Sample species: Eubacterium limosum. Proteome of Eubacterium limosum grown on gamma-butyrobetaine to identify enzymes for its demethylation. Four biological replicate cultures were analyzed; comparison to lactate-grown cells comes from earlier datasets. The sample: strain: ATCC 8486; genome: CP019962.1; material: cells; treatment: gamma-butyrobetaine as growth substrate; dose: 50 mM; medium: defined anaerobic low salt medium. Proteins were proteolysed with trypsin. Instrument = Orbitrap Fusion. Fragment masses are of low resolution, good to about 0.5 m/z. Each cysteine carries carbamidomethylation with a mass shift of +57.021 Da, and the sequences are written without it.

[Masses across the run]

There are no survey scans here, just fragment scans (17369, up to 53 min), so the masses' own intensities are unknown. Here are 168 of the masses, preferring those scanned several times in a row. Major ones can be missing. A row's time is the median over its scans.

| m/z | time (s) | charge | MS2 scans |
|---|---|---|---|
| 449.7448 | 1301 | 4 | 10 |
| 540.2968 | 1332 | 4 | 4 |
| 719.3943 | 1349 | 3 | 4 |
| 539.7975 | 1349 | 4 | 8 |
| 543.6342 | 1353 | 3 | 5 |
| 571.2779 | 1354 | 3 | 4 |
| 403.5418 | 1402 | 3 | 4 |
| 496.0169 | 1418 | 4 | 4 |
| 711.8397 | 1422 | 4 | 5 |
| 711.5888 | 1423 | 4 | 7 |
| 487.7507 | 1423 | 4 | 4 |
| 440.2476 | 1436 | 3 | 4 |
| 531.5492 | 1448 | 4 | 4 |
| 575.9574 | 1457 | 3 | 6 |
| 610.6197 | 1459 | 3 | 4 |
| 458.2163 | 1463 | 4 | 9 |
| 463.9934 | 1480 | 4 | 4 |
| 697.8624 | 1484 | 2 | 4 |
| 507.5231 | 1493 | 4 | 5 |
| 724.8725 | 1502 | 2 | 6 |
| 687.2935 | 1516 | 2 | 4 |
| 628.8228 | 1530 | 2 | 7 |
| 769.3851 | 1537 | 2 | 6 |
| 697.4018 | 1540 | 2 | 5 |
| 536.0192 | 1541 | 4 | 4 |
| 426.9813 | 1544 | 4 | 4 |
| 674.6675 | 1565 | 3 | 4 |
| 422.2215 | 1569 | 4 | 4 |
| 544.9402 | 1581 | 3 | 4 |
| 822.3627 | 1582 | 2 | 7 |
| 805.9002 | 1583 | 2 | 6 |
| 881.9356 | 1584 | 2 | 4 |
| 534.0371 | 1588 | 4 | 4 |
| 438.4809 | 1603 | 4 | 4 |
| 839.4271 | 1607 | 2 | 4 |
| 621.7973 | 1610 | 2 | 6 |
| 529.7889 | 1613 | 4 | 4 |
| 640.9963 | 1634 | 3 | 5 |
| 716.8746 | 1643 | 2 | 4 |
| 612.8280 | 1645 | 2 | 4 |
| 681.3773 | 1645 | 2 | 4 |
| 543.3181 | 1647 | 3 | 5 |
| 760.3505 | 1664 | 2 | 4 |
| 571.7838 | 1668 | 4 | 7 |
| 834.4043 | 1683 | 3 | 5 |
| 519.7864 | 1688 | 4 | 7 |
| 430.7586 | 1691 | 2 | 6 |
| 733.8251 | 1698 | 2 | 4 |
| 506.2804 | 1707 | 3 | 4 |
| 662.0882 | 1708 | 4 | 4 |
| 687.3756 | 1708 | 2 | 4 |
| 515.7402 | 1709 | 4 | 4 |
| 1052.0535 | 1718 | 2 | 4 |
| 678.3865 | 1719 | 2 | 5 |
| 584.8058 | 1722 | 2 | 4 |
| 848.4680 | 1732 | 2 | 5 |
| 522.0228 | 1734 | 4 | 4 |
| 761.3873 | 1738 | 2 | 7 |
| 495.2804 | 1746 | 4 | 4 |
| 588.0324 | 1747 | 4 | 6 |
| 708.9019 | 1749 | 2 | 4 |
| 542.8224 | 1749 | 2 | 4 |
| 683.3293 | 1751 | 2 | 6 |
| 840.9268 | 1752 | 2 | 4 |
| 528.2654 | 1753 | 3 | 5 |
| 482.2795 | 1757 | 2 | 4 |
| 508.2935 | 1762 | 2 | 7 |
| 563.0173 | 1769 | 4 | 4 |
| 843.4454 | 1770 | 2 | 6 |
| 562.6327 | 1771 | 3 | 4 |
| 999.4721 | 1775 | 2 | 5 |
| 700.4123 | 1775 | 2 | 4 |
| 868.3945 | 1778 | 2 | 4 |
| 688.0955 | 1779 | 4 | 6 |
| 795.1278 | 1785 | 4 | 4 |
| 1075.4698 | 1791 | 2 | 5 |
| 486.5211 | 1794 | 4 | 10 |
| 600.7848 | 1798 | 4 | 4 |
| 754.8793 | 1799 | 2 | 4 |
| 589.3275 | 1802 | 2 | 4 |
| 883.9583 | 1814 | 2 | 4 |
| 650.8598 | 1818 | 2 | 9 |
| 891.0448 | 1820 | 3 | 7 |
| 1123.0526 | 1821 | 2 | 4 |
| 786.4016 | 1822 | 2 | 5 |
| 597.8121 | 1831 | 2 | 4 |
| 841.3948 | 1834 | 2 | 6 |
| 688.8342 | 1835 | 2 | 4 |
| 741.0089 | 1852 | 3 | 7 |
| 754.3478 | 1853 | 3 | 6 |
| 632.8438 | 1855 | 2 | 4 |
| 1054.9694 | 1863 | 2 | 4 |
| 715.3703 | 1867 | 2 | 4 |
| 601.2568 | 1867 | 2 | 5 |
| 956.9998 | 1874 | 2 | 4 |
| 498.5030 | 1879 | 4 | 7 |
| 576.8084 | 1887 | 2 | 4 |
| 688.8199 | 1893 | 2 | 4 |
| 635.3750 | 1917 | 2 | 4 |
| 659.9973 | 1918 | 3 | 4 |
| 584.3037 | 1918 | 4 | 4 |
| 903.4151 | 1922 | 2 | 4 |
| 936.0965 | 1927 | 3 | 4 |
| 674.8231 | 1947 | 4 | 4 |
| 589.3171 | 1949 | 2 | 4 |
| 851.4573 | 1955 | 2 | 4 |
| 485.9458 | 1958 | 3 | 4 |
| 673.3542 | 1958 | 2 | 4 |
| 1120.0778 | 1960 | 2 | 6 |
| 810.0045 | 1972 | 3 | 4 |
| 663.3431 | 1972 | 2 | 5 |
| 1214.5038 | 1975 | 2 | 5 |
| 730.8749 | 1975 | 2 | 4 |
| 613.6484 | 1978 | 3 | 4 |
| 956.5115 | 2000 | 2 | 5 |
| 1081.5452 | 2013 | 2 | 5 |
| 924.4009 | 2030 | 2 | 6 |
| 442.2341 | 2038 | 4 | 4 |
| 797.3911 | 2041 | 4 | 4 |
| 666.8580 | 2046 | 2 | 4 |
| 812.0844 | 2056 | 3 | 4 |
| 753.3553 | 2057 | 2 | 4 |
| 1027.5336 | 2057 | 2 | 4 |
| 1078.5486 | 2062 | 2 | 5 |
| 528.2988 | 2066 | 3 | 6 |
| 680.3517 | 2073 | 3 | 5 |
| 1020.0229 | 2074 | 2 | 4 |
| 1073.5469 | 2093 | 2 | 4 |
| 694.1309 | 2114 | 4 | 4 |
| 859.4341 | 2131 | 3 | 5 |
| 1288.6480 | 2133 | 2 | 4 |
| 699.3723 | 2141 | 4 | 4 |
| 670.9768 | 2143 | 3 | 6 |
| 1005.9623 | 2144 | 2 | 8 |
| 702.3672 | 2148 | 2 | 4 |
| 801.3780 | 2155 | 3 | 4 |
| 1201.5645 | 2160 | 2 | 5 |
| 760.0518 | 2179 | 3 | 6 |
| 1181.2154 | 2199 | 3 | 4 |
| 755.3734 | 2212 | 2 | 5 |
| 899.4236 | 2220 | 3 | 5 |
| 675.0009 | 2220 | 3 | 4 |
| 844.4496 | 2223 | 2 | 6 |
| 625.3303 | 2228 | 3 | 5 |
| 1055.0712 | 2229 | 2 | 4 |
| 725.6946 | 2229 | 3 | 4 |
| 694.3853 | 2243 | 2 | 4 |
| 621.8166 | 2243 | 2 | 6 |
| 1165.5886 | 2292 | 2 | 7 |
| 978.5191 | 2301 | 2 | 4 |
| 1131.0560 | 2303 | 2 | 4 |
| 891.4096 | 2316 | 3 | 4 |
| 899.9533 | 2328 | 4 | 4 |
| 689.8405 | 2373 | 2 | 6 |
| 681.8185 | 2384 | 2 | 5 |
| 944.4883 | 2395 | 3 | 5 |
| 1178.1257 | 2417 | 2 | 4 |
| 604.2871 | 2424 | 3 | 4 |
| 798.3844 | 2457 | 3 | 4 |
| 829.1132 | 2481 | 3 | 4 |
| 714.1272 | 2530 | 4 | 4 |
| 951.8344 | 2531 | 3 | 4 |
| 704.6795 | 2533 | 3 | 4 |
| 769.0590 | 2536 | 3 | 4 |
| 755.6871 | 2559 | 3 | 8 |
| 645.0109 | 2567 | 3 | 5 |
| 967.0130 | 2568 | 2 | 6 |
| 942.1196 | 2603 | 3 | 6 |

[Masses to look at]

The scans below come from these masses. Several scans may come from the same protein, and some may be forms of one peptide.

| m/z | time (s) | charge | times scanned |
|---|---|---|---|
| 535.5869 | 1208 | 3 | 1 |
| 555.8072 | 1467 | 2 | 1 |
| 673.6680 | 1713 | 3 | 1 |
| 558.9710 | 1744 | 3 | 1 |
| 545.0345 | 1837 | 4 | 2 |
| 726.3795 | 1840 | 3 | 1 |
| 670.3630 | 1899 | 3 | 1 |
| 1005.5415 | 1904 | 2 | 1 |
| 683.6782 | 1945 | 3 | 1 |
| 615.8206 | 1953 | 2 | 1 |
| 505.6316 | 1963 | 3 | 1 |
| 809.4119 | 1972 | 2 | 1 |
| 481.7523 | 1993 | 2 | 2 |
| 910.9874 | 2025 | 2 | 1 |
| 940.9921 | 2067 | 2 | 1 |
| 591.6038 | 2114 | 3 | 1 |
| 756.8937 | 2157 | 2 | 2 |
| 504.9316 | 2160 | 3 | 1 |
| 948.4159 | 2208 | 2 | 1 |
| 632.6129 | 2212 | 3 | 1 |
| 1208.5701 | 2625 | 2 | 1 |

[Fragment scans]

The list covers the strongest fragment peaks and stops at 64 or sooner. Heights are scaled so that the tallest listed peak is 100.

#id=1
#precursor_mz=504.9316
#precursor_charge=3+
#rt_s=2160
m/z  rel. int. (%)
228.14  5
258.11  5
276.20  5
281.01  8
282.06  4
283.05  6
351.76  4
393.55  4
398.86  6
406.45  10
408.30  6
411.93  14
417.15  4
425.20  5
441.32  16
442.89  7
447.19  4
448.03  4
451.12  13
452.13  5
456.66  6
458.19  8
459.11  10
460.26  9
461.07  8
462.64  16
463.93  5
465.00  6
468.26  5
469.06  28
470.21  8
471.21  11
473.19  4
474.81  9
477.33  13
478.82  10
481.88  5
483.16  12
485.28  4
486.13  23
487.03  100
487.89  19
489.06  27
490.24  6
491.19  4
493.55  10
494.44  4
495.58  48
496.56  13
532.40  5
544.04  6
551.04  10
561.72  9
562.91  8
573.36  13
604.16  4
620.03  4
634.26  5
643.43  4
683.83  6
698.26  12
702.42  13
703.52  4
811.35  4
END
Identified fragments:
y2 +EK	276.20
y5 +ALL	573.36
y6 +E	702.42
y6++	351.76
y7++ +L	408.30
y11++	643.43
b2 +NI	228.14
b6	698.26
b7 +L	811.35
b7++	406.45
b8++ +E	471.21
y2-H2O	258.11
y6 isotope	703.52
Leading candidate: NIEPDELEALLEK, good
Protein: Rhodanese-like domain-containing protein (B2M23_06705, A0AAC9W2U4)

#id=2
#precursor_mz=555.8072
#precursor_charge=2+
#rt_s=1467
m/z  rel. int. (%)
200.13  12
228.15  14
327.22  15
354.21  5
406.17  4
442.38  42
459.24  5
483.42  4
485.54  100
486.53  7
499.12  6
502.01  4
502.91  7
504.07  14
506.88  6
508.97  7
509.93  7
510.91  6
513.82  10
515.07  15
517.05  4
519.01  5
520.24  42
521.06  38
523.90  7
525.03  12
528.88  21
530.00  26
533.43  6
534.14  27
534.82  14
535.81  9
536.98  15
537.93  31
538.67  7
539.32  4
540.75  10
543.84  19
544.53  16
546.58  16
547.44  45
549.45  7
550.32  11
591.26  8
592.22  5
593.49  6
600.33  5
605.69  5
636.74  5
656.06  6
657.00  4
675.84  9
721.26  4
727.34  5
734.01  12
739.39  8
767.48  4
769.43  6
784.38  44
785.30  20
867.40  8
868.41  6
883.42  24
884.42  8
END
Identified fragments:
y6	727.34
y7 +G	784.38
y8 +V	883.42
y8++	442.38
b2 +NL	228.15
b3 +V	327.22
b7	739.39
b8 +Q	867.40
y3-H2O	354.21
b7-H2O	721.26
a2	200.13
y7 isotope	785.30
y8 isotope	884.42
Leading candidate: NLVGAFHQPK, firm
Protein: 3-dehydroquinate synthase (aroB, A0AAC9QQY9)

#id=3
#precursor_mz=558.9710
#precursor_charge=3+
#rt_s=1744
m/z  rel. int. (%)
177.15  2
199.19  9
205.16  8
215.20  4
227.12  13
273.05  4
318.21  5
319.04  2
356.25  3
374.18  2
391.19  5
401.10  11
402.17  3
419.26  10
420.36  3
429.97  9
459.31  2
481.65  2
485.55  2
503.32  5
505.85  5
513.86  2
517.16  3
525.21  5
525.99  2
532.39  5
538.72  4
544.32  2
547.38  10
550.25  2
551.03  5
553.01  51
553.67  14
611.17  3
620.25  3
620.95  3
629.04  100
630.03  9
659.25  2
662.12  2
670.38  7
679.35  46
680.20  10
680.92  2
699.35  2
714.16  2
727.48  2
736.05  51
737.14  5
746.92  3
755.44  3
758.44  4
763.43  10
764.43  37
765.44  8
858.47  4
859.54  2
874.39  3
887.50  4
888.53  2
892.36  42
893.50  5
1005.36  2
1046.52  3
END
Identified fragments:
y4	503.32
y7 +PEE	858.47
y7++	429.97
y9 +ST	1046.52
y11++ +PI	629.04
y12++ +T	679.35
y13++ +L	736.05
y14++ +G	764.43
b2 +FG	205.16
b3 +L	318.21
b4 +T	419.26
b4-H2O	401.10
precursor-H2O+++	553.01
b4-H2O isotope	402.17
b4 isotope	420.36
y7 isotope	859.54
Leading candidate: FGLTPISTPEEDLKK, firm
Protein: Hydroxylamine reductase (hcp, A0AAC9QZB0)

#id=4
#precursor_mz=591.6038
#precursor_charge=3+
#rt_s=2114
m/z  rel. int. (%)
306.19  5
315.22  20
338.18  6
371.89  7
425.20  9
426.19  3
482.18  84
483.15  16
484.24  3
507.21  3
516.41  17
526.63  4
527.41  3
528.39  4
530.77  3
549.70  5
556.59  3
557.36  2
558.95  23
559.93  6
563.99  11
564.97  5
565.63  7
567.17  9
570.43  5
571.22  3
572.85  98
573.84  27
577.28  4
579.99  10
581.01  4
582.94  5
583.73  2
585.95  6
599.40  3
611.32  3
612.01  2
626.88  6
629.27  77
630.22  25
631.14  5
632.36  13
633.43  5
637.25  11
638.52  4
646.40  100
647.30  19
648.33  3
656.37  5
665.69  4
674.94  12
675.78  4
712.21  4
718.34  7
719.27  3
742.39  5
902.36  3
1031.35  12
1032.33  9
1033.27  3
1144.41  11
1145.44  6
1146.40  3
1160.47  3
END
Identified fragments:
y2 +YR	338.18
y3 +S	425.20
y4 +G	482.18
y5 +F	629.27
y5++	315.22
y6 +I	742.39
b5	656.37
b7 +MD	902.36
b8 +E	1031.35
b8++	516.41
b9 +I	1144.41
b9++	572.85
b10++ +F	646.40
b11++ +G	674.94
b12++ +S	718.34
y5-H2O	611.32
b9-H2O++	563.99
b10-H2O++	637.25
y3 isotope	426.19
y4 isotope	483.15
y5 isotope	630.22
b8 isotope	1032.33
b9 isotope	1145.44
Leading candidate: EHLFEMDEIFGSYR, firm
Protein: 3-dehydroquinate synthase (aroB, A0AAC9QQY9)

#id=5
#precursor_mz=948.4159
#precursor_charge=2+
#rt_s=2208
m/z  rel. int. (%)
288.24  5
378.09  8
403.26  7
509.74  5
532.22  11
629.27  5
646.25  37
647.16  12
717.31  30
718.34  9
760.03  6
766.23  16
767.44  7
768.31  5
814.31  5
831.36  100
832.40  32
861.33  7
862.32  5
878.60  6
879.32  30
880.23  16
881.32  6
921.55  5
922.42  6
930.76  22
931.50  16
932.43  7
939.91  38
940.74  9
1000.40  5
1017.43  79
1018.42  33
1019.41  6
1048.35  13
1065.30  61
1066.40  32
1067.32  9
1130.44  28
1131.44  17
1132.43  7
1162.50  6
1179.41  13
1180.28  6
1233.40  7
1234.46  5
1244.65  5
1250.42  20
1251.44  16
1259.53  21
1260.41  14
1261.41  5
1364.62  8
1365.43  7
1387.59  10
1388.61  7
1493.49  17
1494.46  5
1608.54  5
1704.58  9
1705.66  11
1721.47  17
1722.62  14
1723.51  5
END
Identified fragments:
y2 +IR	288.24
y3 +D	403.26
y4 +E	532.22
y5 +N	646.25
y6 +A	717.31
y7 +N	831.36
y8 +W	1017.43
y9 +L	1130.44
y10 +E	1259.53
y11 +Q	1387.59
y12++ +M	760.03
b3 +DFD	378.09
b6 +MQE	766.23
b7 +L	879.32
b8 +W	1065.30
b9 +N	1179.41
b10 +A	1250.42
b11 +N	1364.62
b12 +E	1493.49
b13 +D	1608.54
y5-NH3	629.27
y7-NH3	814.31
y8-NH3	1000.40
b7-H2O	861.33
b8-NH3	1048.35
b9-NH3	1162.50
b10-NH3	1233.40
b14-NH3	1704.58
y5 isotope	647.16
y6 isotope	718.34
y7 isotope	832.40
b7 isotope	880.23
y8 isotope	1018.42
b8 isotope	1066.40
y9 isotope	1131.44
b9 isotope	1180.28
b10-NH3 isotope	1234.46
b10 isotope	1251.44
y10 isotope	1260.41
b11 isotope	1365.43
y11 isotope	1388.61
b12 isotope	1494.46
b14-NH3 isotope	1705.66
Leading candidate: DFDMQELWNANEDIR, firm
Protein: Hydroxylamine reductase (hcp, A0AAC9QZB0)

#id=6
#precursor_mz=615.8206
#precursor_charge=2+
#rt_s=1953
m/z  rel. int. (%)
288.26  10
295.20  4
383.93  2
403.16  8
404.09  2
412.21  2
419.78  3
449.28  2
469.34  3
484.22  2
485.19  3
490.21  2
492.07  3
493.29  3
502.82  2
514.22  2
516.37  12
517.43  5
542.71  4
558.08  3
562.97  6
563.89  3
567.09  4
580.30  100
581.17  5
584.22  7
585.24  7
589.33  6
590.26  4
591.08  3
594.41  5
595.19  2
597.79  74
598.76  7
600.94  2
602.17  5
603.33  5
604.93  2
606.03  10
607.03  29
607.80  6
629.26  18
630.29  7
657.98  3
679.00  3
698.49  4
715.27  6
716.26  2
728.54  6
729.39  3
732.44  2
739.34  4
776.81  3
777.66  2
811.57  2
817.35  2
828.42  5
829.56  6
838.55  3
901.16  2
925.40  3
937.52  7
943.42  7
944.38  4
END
Identified fragments:
y2 +IR	288.26
y3 +D	403.16
y4 +L	516.37
y5 +L	629.26
y6 +V	728.54
y7 +T	829.56
b6	602.17
b7 +L	715.27
b8 +L	828.42
b9 +D	943.42
b5-H2O	485.19
b6-H2O	584.22
b9-H2O	925.40
precursor-H2O++	607.03
y3 isotope	404.09
y4 isotope	517.43
y5 isotope	630.29
b7 isotope	716.26
y6 isotope	729.39
Leading candidate: NDGN[Deamidated]TVLLDIR, good; else N[Deamidated]DGNTVLLDIR, speculative
Protein: Rhodanese-like domain-containing protein (B2M23_06705, A0AAC9W2U4)

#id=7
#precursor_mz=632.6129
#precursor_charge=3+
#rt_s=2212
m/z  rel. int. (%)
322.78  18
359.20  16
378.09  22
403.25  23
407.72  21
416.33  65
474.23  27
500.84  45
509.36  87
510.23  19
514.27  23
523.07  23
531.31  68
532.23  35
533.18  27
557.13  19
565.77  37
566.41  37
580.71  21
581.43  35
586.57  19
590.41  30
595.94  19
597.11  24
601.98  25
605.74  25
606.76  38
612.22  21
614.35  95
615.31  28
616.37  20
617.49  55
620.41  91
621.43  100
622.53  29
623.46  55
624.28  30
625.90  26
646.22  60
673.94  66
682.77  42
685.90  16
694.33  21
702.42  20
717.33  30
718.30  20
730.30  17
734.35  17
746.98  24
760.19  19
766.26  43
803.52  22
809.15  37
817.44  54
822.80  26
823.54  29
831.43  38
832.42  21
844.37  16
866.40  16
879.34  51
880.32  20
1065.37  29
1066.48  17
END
The same neutral mass as scan 5, in a different charge state and at about the same time. Recurring here: that scan's b7, b8, y3, y4, y5, y6, y7 and y12++.
Identified fragments:
y3 +DIR	403.25
y4 +E	532.23
y5 +N	646.22
y6 +A	717.33
y6++	359.20
y7 +N	831.43
y7++	416.33
y8++ +W	509.36
y9++ +L	565.77
y11++ +QE	694.33
y12++ +M	760.19
y13++ +D	817.44
b3 +DFD	378.09
b6 +MQE	766.26
b7 +L	879.34
b8 +W	1065.37
b9++ +N	590.41
b10++ +A	625.90
b11++ +N	682.77
y4-H2O	514.27
b9-H2O++	581.43
b11-H2O++	673.94
y7 isotope	832.42
b7 isotope	880.32
b8 isotope	1066.48
Leading candidate: DFDMQELWNANEDIR, firm
Protein: Hydroxylamine reductase (hcp, A0AAC9QZB0)

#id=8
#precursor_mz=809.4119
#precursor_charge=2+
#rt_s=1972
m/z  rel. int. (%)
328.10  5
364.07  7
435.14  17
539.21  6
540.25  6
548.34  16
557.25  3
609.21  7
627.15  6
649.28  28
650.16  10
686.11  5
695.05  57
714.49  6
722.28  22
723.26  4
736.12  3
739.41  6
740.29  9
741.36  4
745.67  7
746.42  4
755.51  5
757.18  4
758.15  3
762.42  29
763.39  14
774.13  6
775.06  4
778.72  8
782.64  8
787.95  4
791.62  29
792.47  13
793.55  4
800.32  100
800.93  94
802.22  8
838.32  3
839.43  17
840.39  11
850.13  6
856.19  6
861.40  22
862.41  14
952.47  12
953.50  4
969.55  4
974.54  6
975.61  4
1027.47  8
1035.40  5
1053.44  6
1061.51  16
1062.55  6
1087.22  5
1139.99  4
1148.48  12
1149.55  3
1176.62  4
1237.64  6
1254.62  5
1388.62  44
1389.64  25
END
Identified fragments:
y3 +CGK	364.07
y4 +A	435.14
y5 +L	548.34
y6 +T	649.28
y7 +L	762.42
y8 +V	861.40
y9 +I	974.54
y10 +S	1061.51
y11 +D	1176.62
y13 +PD	1388.62
y13++	695.05
b5	557.25
b7 +SI	757.18
b9 +VL	969.55
b12 +TLA	1254.62
b5-H2O	539.21
b5-NH3	540.25
b6-NH3	627.15
b7-H2O	739.41
b7-NH3	740.29
b8-H2O	838.32
b8-NH3	839.43
b9-NH3	952.47
b10-NH3	1053.44
b12-NH3	1237.64
precursor-H2O++	800.32
y6 isotope	650.16
b7-NH3 isotope	741.36
y7 isotope	763.39
b8-NH3 isotope	840.39
y8 isotope	862.41
b9-NH3 isotope	953.50
y9 isotope	975.61
y10 isotope	1062.55
y13 isotope	1389.64
Leading candidate: QTPDDSIVLTLACGK, firm
Protein: Hydroxylamine reductase (hcp, A0AAC9QZB0)

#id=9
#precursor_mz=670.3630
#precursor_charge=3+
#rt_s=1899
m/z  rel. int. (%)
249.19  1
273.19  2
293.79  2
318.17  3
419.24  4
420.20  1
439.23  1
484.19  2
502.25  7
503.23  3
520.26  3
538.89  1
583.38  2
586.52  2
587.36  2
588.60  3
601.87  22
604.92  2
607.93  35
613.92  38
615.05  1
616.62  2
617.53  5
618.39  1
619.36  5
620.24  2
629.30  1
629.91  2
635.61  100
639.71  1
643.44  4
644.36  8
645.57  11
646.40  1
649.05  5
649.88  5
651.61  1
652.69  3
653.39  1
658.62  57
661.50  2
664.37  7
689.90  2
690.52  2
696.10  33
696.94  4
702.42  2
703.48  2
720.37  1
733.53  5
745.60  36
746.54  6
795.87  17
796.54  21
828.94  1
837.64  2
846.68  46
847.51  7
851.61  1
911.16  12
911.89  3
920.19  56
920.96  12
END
Identified fragments:
y5	586.52
y5++	293.79
y11++	645.57
y12++ +T	696.10
y13++ +V	745.60
y14++ +T	795.87
y15++ +T	846.68
y16++ +F	920.19
y16+++	613.92
b3 +GLF	318.17
b4 +T	419.24
b5 +T	520.26
b6 +V	619.36
y16-H2O++	911.16
b5-H2O	502.25
b4 isotope	420.20
b5-H2O isotope	503.23
b6 isotope	620.24
Leading candidate: GLFTTVTNVNFNDPTIKK, firm
Protein: Hydroxylamine reductase (hcp, A0AAC9QZB0)

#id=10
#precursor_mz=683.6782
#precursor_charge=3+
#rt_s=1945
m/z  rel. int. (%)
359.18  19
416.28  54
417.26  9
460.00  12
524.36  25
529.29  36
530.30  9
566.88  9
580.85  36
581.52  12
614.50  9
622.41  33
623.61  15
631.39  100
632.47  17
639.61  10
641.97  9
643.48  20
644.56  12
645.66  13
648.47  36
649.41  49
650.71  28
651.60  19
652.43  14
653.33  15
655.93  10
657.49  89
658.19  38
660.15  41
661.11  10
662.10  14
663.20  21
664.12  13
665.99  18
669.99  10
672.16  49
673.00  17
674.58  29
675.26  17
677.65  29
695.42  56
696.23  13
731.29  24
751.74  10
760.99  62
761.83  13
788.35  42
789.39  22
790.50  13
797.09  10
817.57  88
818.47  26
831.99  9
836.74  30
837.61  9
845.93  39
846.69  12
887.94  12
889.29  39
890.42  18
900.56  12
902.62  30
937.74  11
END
Identified fragments:
y3 +LAR	359.18
y4 +G	416.28
y5 +I	529.29
y6 +M	660.15
y7 +A	731.29
y8 +G	788.35
y9 +T	889.29
b6	675.26
b9++ +QDE	524.36
b10++ +L	580.85
b11++ +T	631.39
b13++ +GA	695.42
b14++ +M	760.99
b15++ +I	817.57
b16++ +G	845.93
b17++ +L	902.62
y4 isotope	417.26
y5 isotope	530.30
y6 isotope	661.11
y8 isotope	789.39
y9 isotope	890.42
Leading candidate: DHTAHLQDELTGAMIGLAR, firm
Protein: Hydroxylamine reductase (hcp, A0AAC9QZB0)

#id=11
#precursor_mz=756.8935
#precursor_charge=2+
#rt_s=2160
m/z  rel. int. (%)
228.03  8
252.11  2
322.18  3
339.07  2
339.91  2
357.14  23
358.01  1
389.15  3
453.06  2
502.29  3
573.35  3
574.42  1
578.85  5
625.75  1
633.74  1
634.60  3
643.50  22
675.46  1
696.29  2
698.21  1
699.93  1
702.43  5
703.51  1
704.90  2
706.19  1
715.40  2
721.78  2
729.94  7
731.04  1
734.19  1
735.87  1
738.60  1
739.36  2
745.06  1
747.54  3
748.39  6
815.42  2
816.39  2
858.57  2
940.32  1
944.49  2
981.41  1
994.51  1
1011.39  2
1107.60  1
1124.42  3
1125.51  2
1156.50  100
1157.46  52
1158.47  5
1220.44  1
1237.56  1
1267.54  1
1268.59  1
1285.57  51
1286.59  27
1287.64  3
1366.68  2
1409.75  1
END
The same neutral mass as scan 1, in a different charge state and at about the same time. Recurring here: scan 1's b2, b6, y5, y6 and y11++.
Identified fragments:
y3 +LEK	389.15
y4 +L	502.29
y5 +A	573.35
y6 +E	702.43
y7 +L	815.42
y8 +E	944.49
y10 +PD	1156.50
y10++	578.85
y11 +E	1285.57
y11++	643.50
b2 +NI	228.03
b3 +E	357.14
b6 +PDE	698.21
b8 +LE	940.32
b9 +A	1011.39
b10 +L	1124.42
b11 +L	1237.56
b3 isotope	358.01
y6 isotope	703.51
b10 isotope	1125.51
y10 isotope	1157.46
y11 isotope	1286.59
Leading candidate: NIEPDELEALLEK, firm
Protein: Rhodanese-like domain-containing protein (B2M23_06705, A0AAC9W2U4)

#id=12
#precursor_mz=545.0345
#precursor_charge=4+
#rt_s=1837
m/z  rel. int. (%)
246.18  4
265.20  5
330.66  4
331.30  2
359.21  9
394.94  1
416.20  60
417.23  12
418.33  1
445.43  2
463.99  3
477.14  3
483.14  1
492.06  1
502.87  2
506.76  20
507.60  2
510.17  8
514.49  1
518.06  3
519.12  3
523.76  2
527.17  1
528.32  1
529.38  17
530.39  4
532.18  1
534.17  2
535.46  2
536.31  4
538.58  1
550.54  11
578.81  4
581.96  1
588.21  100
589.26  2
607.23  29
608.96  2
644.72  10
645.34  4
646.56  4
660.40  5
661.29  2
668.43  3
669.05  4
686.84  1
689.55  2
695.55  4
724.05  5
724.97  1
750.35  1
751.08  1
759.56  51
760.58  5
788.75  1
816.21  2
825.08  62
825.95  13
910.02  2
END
Against scan 10, this peptide measures about 128.10 Da heavier. Recurring here: scan 10's y3, y4, y5 and y6. Shifted by that mass, divided by the ion's charge: scan 10's b11++ to 695.55 (b12++ here), b13++ to 759.56 (b14++ here), b14++ to 825.08 (b15++ here), b16++ to 910.02 (b17++ here).
Identified fragments:
y2 +AR	246.18
y3 +L	359.21
y4 +G	416.20
y5 +I	529.38
y5++	265.20
y6 +M	660.40
y6++	330.66
y9++ +TGA	445.43
b12++	695.55
b13++ +G	724.05
b14++ +A	759.56
b14+++	506.76
b15++ +M	825.08
b15+++	550.54
b17++ +IG	910.02
b17+++	607.23
b10++ or b16+++	588.21
b11++ or b18+++	644.72
y4 isotope	417.23
y5 isotope	530.39
y6 isotope	661.29
Leading candidate: KDHTAHLQDELTGAMIGLAR, firm
Protein: Hydroxylamine reductase (hcp, A0AAC9QZB0)

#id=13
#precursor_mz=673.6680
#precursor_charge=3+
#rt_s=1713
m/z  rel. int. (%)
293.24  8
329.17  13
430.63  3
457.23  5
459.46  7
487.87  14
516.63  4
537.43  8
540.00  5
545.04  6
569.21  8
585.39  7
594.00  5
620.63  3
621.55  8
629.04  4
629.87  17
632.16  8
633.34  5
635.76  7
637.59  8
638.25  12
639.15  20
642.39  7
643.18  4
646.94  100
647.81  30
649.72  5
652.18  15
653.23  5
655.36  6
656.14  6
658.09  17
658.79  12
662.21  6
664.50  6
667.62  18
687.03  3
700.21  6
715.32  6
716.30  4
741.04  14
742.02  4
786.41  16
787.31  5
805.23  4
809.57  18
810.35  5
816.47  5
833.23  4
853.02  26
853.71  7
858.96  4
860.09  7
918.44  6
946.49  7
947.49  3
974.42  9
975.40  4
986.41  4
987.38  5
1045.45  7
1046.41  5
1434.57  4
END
Identified fragments:
y3 +PGR	329.17
y4 +K	457.23
y6 +GA	585.39
y6++	293.24
y7 +D	700.21
y10 +GGC	974.42
y10++	487.87
y11++ +V	537.43
y12++ +L	594.00
y14++ +FF	741.04
y15++ +H	809.57
y16++ +S	853.02
b8	833.23
b9 +L	946.49
b10 +V	1045.45
b14	1434.57
y18-H2O+++	629.87
y13-NH3++ or y13-H2O++	658.79
b9 isotope	947.49
y10 isotope	975.40
b10 isotope	1046.41
Leading candidate: GGSISHFFLVGGCDGAKPGR, firm
Protein: Hydroxylamine reductase (hcp, A0AAC9QZB0)

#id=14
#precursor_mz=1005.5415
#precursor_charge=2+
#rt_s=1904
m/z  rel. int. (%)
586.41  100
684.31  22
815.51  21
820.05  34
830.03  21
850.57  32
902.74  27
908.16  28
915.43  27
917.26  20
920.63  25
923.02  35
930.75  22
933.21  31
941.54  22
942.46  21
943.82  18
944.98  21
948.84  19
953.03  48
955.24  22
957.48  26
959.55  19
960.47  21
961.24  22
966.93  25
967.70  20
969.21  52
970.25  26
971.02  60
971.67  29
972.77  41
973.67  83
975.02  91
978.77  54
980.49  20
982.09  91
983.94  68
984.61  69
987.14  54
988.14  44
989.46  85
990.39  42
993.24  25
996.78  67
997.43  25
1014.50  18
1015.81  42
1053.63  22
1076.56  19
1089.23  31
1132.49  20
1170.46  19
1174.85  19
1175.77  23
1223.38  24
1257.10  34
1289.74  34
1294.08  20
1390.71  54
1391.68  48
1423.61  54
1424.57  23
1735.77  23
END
Identified fragments:
y5	586.41
y7 +ND	815.51
y9 +NF	1076.56
y10 +V	1175.77
y11 +N	1289.74
y12 +T	1390.71
b13	1423.61
y6-NH3	684.31
b9-H2O	915.43
y12 isotope	1391.68
b13 isotope	1424.57
Leading candidate: GLFTTVTNVNFNDPTIKK selected as M+1, good
Protein: Hydroxylamine reductase (hcp, A0AAC9QZB0)

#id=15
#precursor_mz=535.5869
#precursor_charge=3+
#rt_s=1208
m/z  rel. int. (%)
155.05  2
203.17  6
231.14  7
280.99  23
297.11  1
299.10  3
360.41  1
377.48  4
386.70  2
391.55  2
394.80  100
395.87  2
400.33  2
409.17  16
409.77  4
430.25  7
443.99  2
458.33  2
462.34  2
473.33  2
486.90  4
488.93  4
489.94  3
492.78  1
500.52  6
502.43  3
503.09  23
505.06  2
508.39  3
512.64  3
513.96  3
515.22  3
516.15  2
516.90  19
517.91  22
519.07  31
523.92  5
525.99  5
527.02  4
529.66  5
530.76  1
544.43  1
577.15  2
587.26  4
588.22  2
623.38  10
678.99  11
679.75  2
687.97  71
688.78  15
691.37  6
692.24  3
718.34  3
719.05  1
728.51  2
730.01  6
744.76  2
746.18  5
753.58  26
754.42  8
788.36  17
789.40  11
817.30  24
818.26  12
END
Identified fragments:
y4	462.34
y5 +D	577.15
y6 +N	691.37
y7 +P	788.36
y7++	394.80
y8++ +A	430.25
y11++ +KEE	623.38
y12++ +E	687.97
y13++ +M	753.58
b2 +VM	231.14
b6	746.18
b7 +A	817.30
b7++	409.17
b13++	730.01
y12-H2O++	678.99
a2	203.17
y6 isotope	692.24
b7 isotope	818.26
Leading candidate: VMEKEEAPNDEVSK, firm
Protein: Hydroxylamine reductase (hcp, A0AAC9QZB0)

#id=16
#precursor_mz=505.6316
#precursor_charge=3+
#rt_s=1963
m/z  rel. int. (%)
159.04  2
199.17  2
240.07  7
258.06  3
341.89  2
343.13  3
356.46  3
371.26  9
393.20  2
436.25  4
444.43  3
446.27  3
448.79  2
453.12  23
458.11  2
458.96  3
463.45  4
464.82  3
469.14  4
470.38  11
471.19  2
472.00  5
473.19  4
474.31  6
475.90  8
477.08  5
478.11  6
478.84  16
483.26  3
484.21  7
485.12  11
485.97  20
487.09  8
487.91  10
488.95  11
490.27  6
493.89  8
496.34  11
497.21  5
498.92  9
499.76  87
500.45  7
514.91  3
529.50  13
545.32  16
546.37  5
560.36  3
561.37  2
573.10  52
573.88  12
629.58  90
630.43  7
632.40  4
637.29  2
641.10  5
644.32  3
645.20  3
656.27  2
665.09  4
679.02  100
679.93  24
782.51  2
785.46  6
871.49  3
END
Identified fragments:
y4	446.27
y5 +V	545.32
y6 +V	644.32
y8++ +DK	444.43
y10++ +VA	529.50
y11++ +S	573.10
y12++ +L	629.58
y13++ +V	679.02
y13+++	453.12
b2 +GT	159.04
b3 +V	258.06
b4 +L	371.26
b9	871.49
b10++ +V	485.97
precursor-H2O+++	499.76
y5 isotope	546.37
Leading candidate: GTVLSVADKVVEAVK, firm
Protein: Hydroxylamine reductase (hcp, A0AAC9QZB0)

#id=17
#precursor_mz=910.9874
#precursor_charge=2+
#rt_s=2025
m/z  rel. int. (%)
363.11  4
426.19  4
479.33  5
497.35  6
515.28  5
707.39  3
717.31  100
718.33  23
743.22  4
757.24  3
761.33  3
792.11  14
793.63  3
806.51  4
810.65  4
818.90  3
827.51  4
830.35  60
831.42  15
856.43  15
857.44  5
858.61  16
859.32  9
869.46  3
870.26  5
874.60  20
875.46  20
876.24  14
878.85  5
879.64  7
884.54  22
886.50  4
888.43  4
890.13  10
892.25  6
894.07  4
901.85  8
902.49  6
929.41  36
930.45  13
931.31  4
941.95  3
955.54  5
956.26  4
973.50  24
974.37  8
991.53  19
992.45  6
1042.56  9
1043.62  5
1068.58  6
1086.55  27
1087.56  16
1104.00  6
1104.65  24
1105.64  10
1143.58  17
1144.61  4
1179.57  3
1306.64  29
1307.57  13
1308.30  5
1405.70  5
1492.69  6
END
Identified fragments:
y3 +ESK	363.11
y7	717.31
y8 +I	830.35
y9 +V	929.41
y10 +L	1042.56
y11 +T	1143.58
y12 +Y	1306.64
y13 +V	1405.70
y14 +S	1492.69
b6	515.28
b10	991.53
b11 +I	1104.65
y17-H2O++	858.61
b6-H2O	497.35
b8-H2O	761.33
b10-H2O	973.50
b11-H2O	1086.55
precursor-H2O++	901.85
y7 isotope	718.33
y8 isotope	831.42
y9 isotope	930.45
b10-H2O isotope	974.37
b10 isotope	992.45
y10 isotope	1043.62
b11-H2O isotope	1087.56
b11 isotope	1105.64
y11 isotope	1144.61
y12 isotope	1307.57
Leading candidate: SLGASVYTLVIPAGEESK, tentative; else SLGASVYTIVIPAGEESK, tentative
Protein: 3-dehydroquinate synthase (aroB, A0AAC9QQY9)

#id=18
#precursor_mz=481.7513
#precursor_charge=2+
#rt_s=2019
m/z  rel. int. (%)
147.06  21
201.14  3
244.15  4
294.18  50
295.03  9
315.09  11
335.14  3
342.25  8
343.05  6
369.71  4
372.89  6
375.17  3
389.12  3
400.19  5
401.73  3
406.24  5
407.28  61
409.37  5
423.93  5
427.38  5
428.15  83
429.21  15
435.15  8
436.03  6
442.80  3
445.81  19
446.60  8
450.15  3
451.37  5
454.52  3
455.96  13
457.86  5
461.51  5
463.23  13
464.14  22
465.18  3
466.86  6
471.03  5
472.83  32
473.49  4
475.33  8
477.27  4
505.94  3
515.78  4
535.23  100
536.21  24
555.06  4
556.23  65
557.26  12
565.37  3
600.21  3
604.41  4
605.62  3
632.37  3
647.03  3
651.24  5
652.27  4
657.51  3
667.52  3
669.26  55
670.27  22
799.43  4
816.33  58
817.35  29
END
Identified fragments:
y1 +Q	147.06
y2 +F	294.18
y3 +L	407.28
y4 +Q	535.23
b2 +DQ	244.15
b3 +A	315.09
b4 +I	428.15
b5 +Q	556.23
b6 +L	669.26
b7 +F	816.33
b6-H2O	651.24
b7-NH3	799.43
a4	400.19
precursor-H2O++	472.83
b4 isotope	429.21
y4 isotope	536.21
b5 isotope	557.26
b6 isotope	670.27
b7 isotope	817.35
Leading candidate: DQAIQLFQ, firm
Protein: 3-dehydroquinate synthase (aroB, A0AAC9QQY9)

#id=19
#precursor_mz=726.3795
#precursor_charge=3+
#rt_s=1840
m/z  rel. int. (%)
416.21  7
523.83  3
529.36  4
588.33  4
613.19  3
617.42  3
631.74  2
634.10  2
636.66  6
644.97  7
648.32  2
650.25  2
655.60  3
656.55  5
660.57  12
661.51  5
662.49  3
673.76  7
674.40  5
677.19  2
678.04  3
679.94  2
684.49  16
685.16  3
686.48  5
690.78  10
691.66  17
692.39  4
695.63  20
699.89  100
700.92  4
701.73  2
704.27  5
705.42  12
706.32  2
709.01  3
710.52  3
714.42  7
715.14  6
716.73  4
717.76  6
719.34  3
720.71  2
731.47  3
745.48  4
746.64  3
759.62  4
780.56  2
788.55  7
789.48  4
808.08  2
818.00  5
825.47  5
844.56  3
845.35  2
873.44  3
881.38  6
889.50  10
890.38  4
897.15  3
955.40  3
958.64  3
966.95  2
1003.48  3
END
The same neutral mass as scan 12, at another charge and at about the same time. Shared peaks include scan 12's b12++, y5 and y6.
Identified fragments:
y5	529.36
y6 +M	660.57
y7 +A	731.47
y8 +G	788.55
y9 +T	889.50
b12++	695.63
y6 isotope	661.51
y8 isotope	789.48
y9 isotope	890.38
Leading candidate: KDHTAHLQDELTGAMIGLAR, firm
Protein: Hydroxylamine reductase (hcp, A0AAC9QZB0)

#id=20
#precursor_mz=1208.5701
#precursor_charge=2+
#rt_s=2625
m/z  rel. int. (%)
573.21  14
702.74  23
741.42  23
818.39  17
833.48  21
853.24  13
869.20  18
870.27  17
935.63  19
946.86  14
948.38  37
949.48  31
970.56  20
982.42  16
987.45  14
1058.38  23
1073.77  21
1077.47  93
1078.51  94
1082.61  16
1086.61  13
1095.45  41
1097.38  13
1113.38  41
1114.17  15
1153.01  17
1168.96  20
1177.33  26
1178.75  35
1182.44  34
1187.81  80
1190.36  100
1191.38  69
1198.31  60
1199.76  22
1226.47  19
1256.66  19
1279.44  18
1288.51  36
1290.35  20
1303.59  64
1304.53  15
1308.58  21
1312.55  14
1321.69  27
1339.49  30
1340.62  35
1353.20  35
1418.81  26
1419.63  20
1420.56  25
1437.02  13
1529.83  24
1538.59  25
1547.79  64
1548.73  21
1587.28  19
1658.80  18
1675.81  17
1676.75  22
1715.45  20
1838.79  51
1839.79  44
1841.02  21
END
Identified fragments:
y5	573.21
y7 +ME	833.48
y8 +D	948.38
y9 +E	1077.47
y10 +L	1190.36
y11 +L	1303.59
y13 +ED	1547.79
y14 +Q	1675.81
y15 +Y	1838.79
y17++ +FE	1058.38
y18++ +G	1086.61
b7	869.20
b9 +ED	1113.38
b10 +L	1226.47
b11 +L	1339.49
b9-H2O	1095.45
precursor-H2O++	1199.76
y10 isotope	1191.38
y11 isotope	1304.53
y13 isotope	1548.73
y15 isotope	1839.79
Leading candidate: LMGFEYQEDLLEDMEEIIAK, firm
Protein: 3-dehydroquinate synthase (aroB, A0AAC9QQY9)

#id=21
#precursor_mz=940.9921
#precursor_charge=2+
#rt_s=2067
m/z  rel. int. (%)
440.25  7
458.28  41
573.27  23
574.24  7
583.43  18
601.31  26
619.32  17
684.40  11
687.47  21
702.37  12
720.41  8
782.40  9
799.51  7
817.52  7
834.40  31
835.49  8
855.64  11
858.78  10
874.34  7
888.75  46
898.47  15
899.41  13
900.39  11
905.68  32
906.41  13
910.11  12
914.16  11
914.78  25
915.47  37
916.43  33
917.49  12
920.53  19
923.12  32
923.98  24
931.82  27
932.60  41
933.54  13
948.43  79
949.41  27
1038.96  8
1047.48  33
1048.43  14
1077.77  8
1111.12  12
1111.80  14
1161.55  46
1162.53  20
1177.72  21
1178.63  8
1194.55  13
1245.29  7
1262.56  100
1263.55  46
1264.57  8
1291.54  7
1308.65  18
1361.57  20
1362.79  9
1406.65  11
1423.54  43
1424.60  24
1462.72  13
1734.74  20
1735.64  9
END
Compared with scan 9, this peptide measures about 128.10 Da lighter. Shared peaks include that scan's b6. Shifted by that mass, divided by the ion's charge: that scan's y5 to 458.28 (y4 here), y15++ to 782.40 (y14++ here).
Identified fragments:
y4	458.28
y5 +D	573.27
y6 +N	687.47
y8 +NF	948.43
y9 +V	1047.48
y10 +N	1161.55
y11 +T	1262.56
y12 +V	1361.57
y13 +T	1462.72
y14++ +T	782.40
b6	619.32
b7 +T	720.41
b11	1194.55
b12 +N	1308.65
b13 +D	1423.54
b16 +PTI	1734.74
y4-H2O	440.25
b6-H2O	601.31
b7-H2O	702.37
b9-H2O	915.47
b12-NH3	1291.54
b13-NH3	1406.65
y7 or b8	834.40
precursor-H2O++	931.82
y5 isotope	574.24
y8 isotope	949.41
y9 isotope	1048.43
y10 isotope	1162.53
y11 isotope	1263.55
b13 isotope	1424.60
b16 isotope	1735.64
Leading candidate: GLFTTVTNVNFNDPTIK, firm
Protein: Hydroxylamine reductase (hcp, A0AAC9QZB0)

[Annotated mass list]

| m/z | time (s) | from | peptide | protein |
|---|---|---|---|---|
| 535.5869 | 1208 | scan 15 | VMEKEEAPNDEVSK | hcp |
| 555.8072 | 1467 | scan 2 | NLVGAFHQPK | aroB |
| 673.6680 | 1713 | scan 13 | GGSISHFFLVGGCDGAKPGR | hcp |
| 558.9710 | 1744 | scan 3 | FGLTPISTPEEDLKK | hcp |
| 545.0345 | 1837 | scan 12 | KDHTAHLQDELTGAMIGLAR | hcp |
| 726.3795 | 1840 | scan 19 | KDHTAHLQDELTGAMIGLAR | hcp |
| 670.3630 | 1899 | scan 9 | GLFTTVTNVNFNDPTIKK | hcp |
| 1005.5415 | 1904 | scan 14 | GLFTTVTNVNFNDPTIKK selected as M+1 | hcp |
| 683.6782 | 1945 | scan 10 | DHTAHLQDELTGAMIGLAR | hcp |
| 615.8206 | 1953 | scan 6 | NDGN[Deamidated]TVLLDIR (site uncertain) | Rhodanese-like domain-containing protein (A0AAC9W2U4) |
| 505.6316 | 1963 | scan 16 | GTVLSVADKVVEAVK | hcp |
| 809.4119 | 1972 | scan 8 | QTPDDSIVLTLACGK | hcp |
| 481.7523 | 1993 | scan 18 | DQAIQLFQ | aroB |
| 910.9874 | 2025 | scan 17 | SLGASVYTLVIPAGEESK (I or L uncertain) | aroB |
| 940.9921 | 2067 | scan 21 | GLFTTVTNVNFNDPTIK | hcp |
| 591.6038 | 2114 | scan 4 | EHLFEMDEIFGSYR | aroB |
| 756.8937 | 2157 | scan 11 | NIEPDELEALLEK | Rhodanese-like domain-containing protein (A0AAC9W2U4) |
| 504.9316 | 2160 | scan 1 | NIEPDELEALLEK | Rhodanese-like domain-containing protein (A0AAC9W2U4) |
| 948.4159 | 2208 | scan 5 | DFDMQELWNANEDIR | hcp |
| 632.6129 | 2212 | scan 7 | DFDMQELWNANEDIR | hcp |
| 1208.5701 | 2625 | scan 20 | LMGFEYQEDLLEDMEEIIAK | aroB |

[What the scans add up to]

- Scans 1, 6 and 11: 2 peptides of Rhodanese-like domain-containing protein (B2M23_06705, A0AAC9W2U4). These scans cover residues 7-30 of its 109 residues.
- Scans 2, 4, 17, 18 and 20: 5 peptides of 3-dehydroquinate synthase (aroB, A0AAC9QQY9). These scans cover residues 24-37, 61-78, 154-163, 202-221 and 348-355 of its 355 residues.
- Scans 3, 5, 7, 8, 9, 10, 12, 13, 14, 15, 16, 19 and 21: 10 peptides of Hydroxylamine reductase (hcp, A0AAC9QZB0). These scans cover residues 25-58, 63-80, 98-112, 346-380, 389-403 and 500-514 of its 518 residues.